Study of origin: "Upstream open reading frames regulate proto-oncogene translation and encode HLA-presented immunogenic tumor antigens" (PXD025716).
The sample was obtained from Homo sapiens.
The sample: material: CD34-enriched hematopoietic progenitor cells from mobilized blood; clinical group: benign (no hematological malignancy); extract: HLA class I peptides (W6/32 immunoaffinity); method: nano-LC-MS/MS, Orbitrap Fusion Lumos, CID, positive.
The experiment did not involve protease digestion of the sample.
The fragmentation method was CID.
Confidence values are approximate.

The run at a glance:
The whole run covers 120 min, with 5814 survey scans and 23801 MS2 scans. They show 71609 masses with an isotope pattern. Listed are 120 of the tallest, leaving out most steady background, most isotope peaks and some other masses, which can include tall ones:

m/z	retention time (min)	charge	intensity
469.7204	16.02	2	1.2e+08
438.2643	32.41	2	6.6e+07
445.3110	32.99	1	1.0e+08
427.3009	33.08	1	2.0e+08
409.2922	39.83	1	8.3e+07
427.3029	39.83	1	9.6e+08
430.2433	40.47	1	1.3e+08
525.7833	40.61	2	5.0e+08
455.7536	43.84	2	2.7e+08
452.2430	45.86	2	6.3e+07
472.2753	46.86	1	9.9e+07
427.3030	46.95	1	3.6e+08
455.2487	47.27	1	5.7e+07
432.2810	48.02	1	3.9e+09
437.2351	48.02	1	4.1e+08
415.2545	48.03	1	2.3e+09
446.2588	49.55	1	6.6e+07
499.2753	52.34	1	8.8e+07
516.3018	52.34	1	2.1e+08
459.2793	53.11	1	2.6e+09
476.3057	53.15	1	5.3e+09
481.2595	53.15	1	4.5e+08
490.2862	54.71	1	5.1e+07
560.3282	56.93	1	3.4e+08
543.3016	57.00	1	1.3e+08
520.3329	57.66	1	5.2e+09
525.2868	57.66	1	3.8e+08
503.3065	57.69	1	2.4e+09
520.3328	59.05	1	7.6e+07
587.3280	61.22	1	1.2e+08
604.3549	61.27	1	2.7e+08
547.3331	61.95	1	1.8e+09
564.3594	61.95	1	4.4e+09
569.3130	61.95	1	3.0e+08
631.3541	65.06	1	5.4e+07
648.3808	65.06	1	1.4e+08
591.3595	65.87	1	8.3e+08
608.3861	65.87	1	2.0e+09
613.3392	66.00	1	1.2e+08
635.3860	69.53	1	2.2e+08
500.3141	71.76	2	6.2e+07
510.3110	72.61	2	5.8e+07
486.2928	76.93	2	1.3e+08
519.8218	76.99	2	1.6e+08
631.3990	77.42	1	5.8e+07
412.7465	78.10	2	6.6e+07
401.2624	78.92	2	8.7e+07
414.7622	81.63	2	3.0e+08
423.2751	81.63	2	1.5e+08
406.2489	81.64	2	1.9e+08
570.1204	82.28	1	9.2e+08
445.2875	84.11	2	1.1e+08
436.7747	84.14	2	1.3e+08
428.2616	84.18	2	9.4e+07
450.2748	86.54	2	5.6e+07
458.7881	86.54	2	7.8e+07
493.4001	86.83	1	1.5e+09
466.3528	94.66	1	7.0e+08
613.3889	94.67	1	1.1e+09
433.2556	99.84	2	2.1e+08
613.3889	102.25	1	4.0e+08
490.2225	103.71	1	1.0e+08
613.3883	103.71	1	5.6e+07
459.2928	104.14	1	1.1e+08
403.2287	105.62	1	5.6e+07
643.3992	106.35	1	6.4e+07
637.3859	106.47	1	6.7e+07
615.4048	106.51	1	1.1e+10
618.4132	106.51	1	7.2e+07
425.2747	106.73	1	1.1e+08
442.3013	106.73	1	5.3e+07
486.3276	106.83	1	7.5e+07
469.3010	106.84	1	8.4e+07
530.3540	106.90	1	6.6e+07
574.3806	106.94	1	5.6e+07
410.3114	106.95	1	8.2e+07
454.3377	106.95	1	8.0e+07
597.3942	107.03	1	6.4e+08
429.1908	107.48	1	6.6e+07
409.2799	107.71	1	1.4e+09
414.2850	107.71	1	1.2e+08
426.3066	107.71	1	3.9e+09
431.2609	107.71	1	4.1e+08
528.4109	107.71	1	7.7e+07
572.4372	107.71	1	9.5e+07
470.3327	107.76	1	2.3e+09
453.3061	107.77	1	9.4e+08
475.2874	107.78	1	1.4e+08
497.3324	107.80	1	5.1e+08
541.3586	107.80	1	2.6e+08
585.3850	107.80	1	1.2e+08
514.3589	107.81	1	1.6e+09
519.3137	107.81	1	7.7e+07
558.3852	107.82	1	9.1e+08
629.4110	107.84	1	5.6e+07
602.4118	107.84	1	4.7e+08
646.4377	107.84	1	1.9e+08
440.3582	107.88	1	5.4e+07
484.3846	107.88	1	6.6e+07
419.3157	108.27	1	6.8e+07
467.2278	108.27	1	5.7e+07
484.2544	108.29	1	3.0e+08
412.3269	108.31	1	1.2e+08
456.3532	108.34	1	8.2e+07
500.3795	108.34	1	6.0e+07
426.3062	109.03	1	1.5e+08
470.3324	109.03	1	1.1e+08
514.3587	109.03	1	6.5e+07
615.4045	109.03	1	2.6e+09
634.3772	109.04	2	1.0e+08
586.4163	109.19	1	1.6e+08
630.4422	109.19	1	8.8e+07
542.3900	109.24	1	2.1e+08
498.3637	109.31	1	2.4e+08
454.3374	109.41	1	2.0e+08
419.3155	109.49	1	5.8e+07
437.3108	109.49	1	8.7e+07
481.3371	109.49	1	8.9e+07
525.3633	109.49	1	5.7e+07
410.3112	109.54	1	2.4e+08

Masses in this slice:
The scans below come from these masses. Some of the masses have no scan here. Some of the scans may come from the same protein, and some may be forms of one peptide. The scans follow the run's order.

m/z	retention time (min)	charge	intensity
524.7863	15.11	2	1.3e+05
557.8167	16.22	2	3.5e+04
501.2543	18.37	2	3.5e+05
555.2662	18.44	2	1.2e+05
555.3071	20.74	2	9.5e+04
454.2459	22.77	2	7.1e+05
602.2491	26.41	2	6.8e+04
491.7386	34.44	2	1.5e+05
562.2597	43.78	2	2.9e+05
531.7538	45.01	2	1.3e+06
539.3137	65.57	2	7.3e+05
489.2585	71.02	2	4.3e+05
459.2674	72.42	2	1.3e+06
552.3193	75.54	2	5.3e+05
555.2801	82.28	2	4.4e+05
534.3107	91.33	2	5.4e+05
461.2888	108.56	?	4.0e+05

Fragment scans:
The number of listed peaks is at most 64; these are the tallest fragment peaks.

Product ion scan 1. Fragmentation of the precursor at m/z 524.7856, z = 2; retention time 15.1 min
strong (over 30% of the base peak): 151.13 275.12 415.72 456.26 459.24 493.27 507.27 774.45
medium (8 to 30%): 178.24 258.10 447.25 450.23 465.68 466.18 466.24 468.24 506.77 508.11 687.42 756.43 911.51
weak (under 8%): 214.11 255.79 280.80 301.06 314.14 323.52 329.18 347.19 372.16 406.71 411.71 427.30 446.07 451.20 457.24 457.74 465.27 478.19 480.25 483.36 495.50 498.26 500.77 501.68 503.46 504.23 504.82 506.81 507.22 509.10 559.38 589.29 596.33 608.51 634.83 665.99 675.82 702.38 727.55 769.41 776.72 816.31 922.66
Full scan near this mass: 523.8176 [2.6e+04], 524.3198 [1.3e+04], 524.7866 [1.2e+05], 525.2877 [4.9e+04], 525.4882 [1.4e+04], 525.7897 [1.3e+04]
Interpretation: HHSRALQSI (confidence 99%)
Source protein: ATP-dependent zinc metalloprotease YME1L1 (YME1L1, Q96TA2)
Fragment ions:
456.26	y8^2
774.45	y7
275.12	b2
415.72	b7^2
459.24	b8^2
447.25	y8-H2O^2
450.23	b8-H2O^2
756.43	y7-H2O
911.51	y8
687.42	y6
702.38	b6
347.19	y3
589.29	b5
406.71	b7-H2O^2
329.18	y3-H2O

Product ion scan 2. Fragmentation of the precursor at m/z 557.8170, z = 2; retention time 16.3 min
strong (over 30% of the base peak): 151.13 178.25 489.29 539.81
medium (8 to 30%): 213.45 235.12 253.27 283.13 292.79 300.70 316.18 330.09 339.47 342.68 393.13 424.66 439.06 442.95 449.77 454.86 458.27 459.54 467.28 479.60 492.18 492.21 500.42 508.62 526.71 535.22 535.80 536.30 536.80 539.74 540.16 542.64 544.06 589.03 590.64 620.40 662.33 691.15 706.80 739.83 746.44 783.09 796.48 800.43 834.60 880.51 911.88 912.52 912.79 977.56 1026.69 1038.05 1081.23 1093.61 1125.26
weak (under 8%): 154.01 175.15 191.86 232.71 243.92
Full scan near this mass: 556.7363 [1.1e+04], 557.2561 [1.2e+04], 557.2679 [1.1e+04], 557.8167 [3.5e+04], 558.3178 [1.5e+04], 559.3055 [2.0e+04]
Interpretation: HPVEKKLTY (confidence 75%)
Source protein: Activity-dependent neuroprotector homeobox protein (ADNP, Q9H2P0), if the peptide is right
Fragment ions:
489.29	y8^2
316.18	b3-H2O
283.13	y2
880.51	y7
977.56	y8
458.27	b8-H2O^2
467.28	b8^2
235.12	b2

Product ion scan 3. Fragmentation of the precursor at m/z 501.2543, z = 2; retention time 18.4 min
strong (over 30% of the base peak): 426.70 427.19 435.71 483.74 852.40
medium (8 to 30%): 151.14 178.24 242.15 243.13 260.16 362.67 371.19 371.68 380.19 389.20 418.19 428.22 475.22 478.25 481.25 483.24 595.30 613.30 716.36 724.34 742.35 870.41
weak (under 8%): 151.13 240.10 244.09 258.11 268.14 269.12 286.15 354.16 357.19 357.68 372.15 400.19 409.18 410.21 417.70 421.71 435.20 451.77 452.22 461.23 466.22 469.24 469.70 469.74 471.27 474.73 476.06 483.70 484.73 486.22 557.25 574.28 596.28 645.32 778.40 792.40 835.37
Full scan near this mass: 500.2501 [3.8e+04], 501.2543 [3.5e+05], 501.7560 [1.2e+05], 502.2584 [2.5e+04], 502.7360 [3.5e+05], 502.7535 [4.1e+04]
Interpretation: ERAAANEQL (confidence 99%)
Source protein: MICOS complex subunit MIC19 (CHCHD3, Q9NX63)
Fragment ions:
435.71	b8^2
427.19	b8-NH3^2
426.70	b8-H2O^2
852.40	b8-H2O
742.35	b7
613.30	b6
362.67	b7-H2O^2
724.34	b7-H2O
428.22	b4
595.30	b6-H2O
870.41	b8
481.25	b5-H2O
242.15	y2-H2O
371.19	y3-H2O
371.68	b7^2
260.16	y2
716.36	y7
243.13	y2-NH3
389.20	y3
240.10	int EQ-H2O
574.28	y5
286.15	b2
410.21	b4-H2O
596.28	b6-NH3
372.15	int NEQ
486.22	y4-NH3
269.12	b2-NH3
258.11	int EQ
268.14	b2-H2O
357.19	b3
557.25	y5-NH3
244.09	int NE
645.32	y6

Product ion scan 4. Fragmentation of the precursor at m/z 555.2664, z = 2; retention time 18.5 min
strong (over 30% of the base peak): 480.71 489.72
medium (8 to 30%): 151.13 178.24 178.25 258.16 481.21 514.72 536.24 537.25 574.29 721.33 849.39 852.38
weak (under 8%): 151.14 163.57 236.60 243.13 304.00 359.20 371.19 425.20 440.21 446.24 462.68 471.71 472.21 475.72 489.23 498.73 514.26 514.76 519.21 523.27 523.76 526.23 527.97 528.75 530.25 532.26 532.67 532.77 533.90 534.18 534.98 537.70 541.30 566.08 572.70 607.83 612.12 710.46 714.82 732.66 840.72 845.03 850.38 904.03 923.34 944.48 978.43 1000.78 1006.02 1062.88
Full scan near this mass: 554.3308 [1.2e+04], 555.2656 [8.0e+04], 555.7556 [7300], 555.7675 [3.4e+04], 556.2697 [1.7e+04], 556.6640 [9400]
Interpretation: TRTSQM[+15.9949]QEL (confidence 99%)
Source protein: U4/U6 small nuclear ribonucleoprotein Prp4 (PRPF4, O43172)
Fragment ions:
489.72	b8^2
480.71	b8-H2O^2
481.21	b8-NH3^2
849.39	b7
574.29	b5
852.38	y7
721.33	b6
536.24	y4
258.16	b2
523.27	p-CH4SO^2
978.43	b8
243.13	y2-H2O
944.48	y8-CH4SO
371.19	y3-H2O
446.24	b4
425.20	b7^2
519.21	y4-NH3
359.20	b3

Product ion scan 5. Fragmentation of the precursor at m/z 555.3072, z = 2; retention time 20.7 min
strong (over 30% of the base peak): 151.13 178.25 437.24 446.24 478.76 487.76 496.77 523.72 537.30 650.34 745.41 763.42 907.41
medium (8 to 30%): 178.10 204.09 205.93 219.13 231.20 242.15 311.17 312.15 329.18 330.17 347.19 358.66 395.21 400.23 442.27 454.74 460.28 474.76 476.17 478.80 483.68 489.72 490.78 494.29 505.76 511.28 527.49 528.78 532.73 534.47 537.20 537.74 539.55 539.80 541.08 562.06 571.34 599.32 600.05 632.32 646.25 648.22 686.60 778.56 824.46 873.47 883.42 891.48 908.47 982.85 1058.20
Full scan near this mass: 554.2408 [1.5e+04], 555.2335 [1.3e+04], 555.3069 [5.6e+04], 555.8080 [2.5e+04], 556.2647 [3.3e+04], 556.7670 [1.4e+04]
Interpretation: ERHQVIQTV (confidence 99%)
Source protein: Activity-dependent neuroprotector homeobox protein (ADNP, Q9H2P0)
Fragment ions:
763.42	b6
487.76	b8-H2O^2
446.24	b7^2
496.77	b8^2
650.34	b5
437.24	b7-H2O^2
745.41	b6-H2O
873.47	b7-H2O
632.32	b5-H2O
891.48	b7
329.18	y3-H2O
442.27	y4-H2O
219.13	y2
347.19	y3
460.28	y4
824.46	y7
242.15	int IQ
330.17	y3-NH3
490.78	y8^2

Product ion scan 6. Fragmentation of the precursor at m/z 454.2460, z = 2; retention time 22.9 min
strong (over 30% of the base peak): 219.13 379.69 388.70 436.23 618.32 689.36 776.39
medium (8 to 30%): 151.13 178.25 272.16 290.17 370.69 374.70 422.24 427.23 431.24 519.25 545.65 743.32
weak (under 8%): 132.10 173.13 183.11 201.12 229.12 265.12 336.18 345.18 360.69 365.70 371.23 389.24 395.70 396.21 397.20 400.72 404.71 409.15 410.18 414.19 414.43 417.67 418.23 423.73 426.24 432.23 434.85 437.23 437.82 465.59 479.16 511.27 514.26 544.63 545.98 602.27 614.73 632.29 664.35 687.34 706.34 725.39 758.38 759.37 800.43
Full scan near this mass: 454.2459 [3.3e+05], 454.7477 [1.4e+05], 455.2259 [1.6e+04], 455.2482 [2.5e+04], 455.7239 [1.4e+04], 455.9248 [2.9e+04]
Interpretation: SRSSTVASL (confidence 99%)
Source protein: Integrin beta-1-binding protein 1 (ITGB1BP1, O14713)
Fragment ions:
689.36	b7
618.32	b6
776.39	b8
388.70	b8^2
219.13	y2
379.69	b8-H2O^2
272.16	y3-H2O
290.17	y3
519.25	b5
758.38	b8-H2O
345.18	b7^2
201.12	y2-H2O
389.24	y4
132.10	y1
664.35	y7
336.18	b7-H2O^2
371.23	y4-H2O

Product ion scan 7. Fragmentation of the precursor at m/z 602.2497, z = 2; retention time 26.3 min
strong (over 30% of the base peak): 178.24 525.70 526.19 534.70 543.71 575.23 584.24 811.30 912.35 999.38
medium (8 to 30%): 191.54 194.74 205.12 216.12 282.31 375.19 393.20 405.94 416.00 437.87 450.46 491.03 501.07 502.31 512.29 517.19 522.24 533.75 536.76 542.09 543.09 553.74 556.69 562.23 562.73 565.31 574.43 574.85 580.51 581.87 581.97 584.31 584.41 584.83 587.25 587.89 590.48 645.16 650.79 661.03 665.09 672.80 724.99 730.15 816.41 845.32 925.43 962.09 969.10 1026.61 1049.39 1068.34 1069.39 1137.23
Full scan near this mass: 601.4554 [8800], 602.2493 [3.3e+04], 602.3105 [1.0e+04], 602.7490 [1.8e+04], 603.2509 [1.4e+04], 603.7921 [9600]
Interpretation: WHDQDETSSV (confidence 99%)
Source protein: La-related protein 1 (LARP1, Q6PKG0)
Fragment ions:
534.70	b9-H2O^2
999.38	b8
543.71	b9^2
912.35	b7
811.30	b6
205.12	y2
393.20	y4
522.24	y5
375.19	y4-H2O
1069.39	b9-NH3

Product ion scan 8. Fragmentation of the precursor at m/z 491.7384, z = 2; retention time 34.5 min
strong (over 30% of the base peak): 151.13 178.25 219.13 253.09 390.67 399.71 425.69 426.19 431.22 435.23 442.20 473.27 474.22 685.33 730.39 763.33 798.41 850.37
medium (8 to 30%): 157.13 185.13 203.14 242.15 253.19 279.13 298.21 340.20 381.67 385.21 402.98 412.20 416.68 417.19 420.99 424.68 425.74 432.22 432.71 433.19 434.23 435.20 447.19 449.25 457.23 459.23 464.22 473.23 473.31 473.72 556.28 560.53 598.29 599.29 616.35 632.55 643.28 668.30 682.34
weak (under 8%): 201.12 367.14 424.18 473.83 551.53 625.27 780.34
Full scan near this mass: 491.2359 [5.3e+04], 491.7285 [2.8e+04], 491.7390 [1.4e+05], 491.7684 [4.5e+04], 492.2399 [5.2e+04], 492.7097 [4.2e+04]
Interpretation: DHNYIHAL (confidence 99%)
Source protein: Little elongation complex subunit 1 (ICE1, Q9Y2F5)
Fragment ions:
426.19	b7^2
390.67	b6^2
253.09	b2
730.39	y6
417.19	b7-H2O^2
381.67	b6-H2O^2
434.23	y7^2
643.28	b5
340.20	y3
203.14	y2
616.35	y5
625.27	b5-H2O
367.14	b3
780.34	b6
Likely interfering peptide: ALISNSHQL (2+), giving b2 185.13, b3 298.21, y5 598.29, y6 685.33, y7 798.41

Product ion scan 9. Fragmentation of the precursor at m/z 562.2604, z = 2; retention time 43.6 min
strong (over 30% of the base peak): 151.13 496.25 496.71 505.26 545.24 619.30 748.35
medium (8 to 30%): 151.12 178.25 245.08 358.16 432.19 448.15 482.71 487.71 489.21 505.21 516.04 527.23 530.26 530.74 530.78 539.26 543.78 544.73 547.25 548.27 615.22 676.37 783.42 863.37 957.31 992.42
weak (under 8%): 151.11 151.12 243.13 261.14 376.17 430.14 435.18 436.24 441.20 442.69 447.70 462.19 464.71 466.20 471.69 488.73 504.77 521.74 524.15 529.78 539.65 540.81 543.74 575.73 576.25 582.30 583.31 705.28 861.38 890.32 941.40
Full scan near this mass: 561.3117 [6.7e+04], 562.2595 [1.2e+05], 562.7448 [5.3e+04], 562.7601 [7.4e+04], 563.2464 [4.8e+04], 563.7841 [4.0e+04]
Interpretation: M[+15.9949]RMLAEDEL (confidence 60%) or MRM[+15.9949]LAEDEL (confidence 40%)
Localization is not certain.
Source protein: ADP-ribosylation factor 3 (ARF3, P61204) (or a close relative)
Fragment ions, assuming the first:
496.71	b8^2
748.35	b6
619.30	b5
992.42	b8
863.37	b7
487.71	b8-H2O^2
505.21	y4
548.27	b4
432.19	b7^2
530.26	b4-H2O
358.16	y3-H2O
376.17	y3
576.25	y5
243.13	y2-H2O
261.14	y2
435.18	b3

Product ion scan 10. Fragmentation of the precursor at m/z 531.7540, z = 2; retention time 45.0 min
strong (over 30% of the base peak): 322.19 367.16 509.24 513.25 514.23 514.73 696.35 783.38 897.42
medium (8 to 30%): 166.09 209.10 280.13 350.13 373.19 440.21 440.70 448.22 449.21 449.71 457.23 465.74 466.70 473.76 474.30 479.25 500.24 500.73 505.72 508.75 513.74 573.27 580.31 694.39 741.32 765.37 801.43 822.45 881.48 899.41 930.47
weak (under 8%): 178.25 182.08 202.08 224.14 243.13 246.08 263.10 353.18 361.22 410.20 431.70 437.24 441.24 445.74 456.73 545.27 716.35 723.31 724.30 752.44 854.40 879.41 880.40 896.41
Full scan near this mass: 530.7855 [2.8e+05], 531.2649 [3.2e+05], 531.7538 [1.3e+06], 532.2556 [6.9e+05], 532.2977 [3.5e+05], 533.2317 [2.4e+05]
Interpretation: AHIPNYSNF (confidence 99%)
Source protein: Tyrosine-protein kinase Fgr (FGR, P09769)
Fragment ions:
897.42	b8
696.35	b6
783.38	b7
322.19	b3
367.16	y3
449.21	b8^2
741.32	y6
280.13	y2
166.09	y1
440.21	b8-H2O^2
440.70	b8-NH3^2
209.10	b2
765.37	b7-H2O
350.13	y3-NH3
880.40	b8-NH3
202.08	int SN
263.10	y2-NH3
724.30	y6-NH3
723.31	y6-H2O
879.41	b8-H2O
854.40	y7

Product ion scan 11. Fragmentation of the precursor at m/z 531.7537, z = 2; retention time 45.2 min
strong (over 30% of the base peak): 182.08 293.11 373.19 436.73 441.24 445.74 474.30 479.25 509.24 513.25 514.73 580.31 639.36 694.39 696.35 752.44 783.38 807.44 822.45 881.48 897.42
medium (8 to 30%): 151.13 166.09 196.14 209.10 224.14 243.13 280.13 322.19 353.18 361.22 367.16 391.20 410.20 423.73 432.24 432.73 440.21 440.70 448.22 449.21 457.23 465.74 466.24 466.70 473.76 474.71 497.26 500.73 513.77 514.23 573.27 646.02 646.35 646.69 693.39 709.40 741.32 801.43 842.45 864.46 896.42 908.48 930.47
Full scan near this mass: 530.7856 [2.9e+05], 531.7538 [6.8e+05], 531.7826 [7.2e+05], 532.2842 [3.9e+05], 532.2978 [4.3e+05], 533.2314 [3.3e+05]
The same precursor as scan 10 and at about the same time. Shared peaks include that scan's b6, b7, b8, b8^2, y1, y2, y3 and y6.
Interpretation: AHIPNYSNF (confidence 99%)
Source protein: Tyrosine-protein kinase Fgr (FGR, P09769)
Fragment ions:
897.42	b8
696.35	b6
783.38	b7
322.19	b3
449.21	b8^2
440.70	b8-NH3^2
280.13	y2
741.32	y6
367.16	y3
166.09	y1
440.21	b8-H2O^2
209.10	b2
Likely interfering peptide: GPTNLRIEY (2+), giving y1 182.08, y4 580.31, b6 639.36, y5 693.39, b7 752.44, y6 807.44, b8 881.48, y7 908.48

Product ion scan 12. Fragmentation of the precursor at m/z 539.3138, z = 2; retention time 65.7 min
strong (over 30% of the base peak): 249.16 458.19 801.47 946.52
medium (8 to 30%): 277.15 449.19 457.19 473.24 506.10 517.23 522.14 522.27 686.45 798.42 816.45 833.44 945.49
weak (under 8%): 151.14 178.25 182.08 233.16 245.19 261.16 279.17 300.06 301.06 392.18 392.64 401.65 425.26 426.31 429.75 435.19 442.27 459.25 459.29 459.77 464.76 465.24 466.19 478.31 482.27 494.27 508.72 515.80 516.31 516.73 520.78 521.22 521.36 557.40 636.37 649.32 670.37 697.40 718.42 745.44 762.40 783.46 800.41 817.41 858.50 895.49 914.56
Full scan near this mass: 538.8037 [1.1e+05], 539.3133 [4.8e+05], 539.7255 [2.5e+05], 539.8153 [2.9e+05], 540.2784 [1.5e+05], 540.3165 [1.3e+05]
Interpretation: YLDEKLALL (confidence 99%)
Source protein: BAI1-associated protein 3 (BAIAP3, O94812)
Fragment ions:
801.47	y7
946.52	b8
249.16	a2
833.44	b7
277.15	b2
686.45	y6
245.19	y2
762.40	b6
521.22	b4
392.18	b3
557.40	y5
649.32	b5
426.31	int KLAL
464.76	b8-H2O^2
783.46	y7-H2O
914.56	y8

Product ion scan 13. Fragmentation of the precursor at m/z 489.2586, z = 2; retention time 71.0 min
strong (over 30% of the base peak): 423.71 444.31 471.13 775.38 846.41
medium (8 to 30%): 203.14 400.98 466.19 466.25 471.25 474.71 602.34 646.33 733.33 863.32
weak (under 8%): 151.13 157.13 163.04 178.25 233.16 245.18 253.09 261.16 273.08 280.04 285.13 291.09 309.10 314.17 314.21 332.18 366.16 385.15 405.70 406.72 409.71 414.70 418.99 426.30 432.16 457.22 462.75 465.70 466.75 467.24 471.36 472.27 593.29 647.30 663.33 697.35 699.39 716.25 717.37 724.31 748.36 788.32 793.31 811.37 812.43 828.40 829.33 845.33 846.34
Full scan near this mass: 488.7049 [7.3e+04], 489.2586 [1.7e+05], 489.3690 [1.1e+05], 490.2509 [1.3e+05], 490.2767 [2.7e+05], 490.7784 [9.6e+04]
Interpretation: FHFTLEAL (confidence 99%)
Source protein: BAI1-associated protein 3 (BAIAP3, O94812)
Fragment ions:
846.41	b7
423.71	b7^2
775.38	b6
203.14	y2
646.33	b5
414.70	b7-H2O^2
332.18	y3
828.40	b7-H2O
285.13	b2
812.43	y7-H2O
314.17	y3-H2O

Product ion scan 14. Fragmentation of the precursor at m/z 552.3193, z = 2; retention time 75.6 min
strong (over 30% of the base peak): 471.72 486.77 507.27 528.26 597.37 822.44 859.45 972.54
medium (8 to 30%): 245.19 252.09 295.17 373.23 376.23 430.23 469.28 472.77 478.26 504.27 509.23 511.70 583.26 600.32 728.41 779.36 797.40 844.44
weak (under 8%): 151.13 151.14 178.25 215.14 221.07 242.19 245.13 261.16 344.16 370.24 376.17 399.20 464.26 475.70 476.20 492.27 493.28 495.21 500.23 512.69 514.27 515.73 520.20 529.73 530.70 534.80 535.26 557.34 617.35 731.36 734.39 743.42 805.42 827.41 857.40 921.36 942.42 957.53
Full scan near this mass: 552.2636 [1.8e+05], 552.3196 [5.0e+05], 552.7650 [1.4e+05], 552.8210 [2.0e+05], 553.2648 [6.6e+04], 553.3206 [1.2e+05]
Interpretation: KLQNIMMLL (confidence 99%)
Source protein: Lymphoid-specific helicase (HELLS, Q9NRZ9)
Fragment ions:
486.77	b8^2
859.45	b7
597.37	b5
507.27	y4
972.54	b8
728.41	b6
245.19	y2
478.26	b8-NH3^2
376.23	y3
430.23	b7^2
469.28	int LQNI
734.39	y6
242.19	b2
245.13	int IM
370.24	b3
376.17	int IMM

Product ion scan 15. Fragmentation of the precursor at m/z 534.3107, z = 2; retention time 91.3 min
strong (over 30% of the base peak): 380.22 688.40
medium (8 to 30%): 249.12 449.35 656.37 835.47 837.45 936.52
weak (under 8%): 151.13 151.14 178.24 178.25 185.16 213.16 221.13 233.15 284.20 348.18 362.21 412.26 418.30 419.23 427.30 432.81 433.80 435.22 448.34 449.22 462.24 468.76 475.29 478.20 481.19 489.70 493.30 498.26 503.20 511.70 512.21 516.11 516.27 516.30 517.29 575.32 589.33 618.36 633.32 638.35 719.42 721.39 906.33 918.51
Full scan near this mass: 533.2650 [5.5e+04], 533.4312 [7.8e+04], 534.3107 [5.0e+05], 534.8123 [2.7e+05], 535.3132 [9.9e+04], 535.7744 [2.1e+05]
Interpretation: VLAQYIFTL (confidence 99%)
Source protein: Cytosolic 5'-nucleotidase 3A (NT5C3A, Q9H0P0)
Fragment ions:
688.40	b6
380.22	y3
837.45	y7-H2O
249.12	int FT
835.47	b7
936.52	b8
656.37	y5
412.26	b4
575.32	b5
493.30	y4
233.15	y2
362.21	y3-H2O
213.16	b2
221.13	int FT-CO
185.16	a2
918.51	b8-H2O
475.29	y4-H2O
638.35	y5-H2O
284.20	b3
Likely interfering peptide: FLPFLTTEV (2+), giving y3 348.18, y4 449.22, b5 618.36, b6 719.42

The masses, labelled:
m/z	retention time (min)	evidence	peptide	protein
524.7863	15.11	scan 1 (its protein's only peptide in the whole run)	HHSRALQSI	YME1L1 (rests on one peptide)
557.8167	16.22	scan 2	HPVEKKLTY (uncertain)	ADNP, if the peptide is right
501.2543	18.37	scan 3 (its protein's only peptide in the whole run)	ERAAANEQL	CHCHD3 (rests on one peptide)
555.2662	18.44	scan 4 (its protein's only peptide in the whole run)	TRTSQM[+15.9949]QEL	PRPF4 (rests on one peptide)
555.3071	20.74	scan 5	ERHQVIQTV	ADNP
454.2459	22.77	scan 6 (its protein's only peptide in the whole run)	SRSSTVASL	ITGB1BP1 (rests on one peptide)
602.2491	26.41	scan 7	WHDQDETSSV	LARP1
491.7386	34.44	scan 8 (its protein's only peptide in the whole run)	DHNYIHAL	ICE1 (rests on one peptide)
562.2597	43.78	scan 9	M[+15.9949]RMLAEDEL (site uncertain)	ARF3 (or a close relative)
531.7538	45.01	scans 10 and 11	AHIPNYSNF	FGR
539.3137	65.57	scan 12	YLDEKLALL	BAIAP3
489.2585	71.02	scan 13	FHFTLEAL	BAIAP3
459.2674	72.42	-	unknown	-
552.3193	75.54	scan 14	KLQNIMMLL	HELLS
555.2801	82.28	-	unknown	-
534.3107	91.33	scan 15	VLAQYIFTL	NT5C3A
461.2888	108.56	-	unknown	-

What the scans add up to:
- Scans 12 and 13: 2 peptides of BAI1-associated protein 3 (BAIAP3, O94812). These scans cover residues 897-905 and 947-954 of its 1187 residues.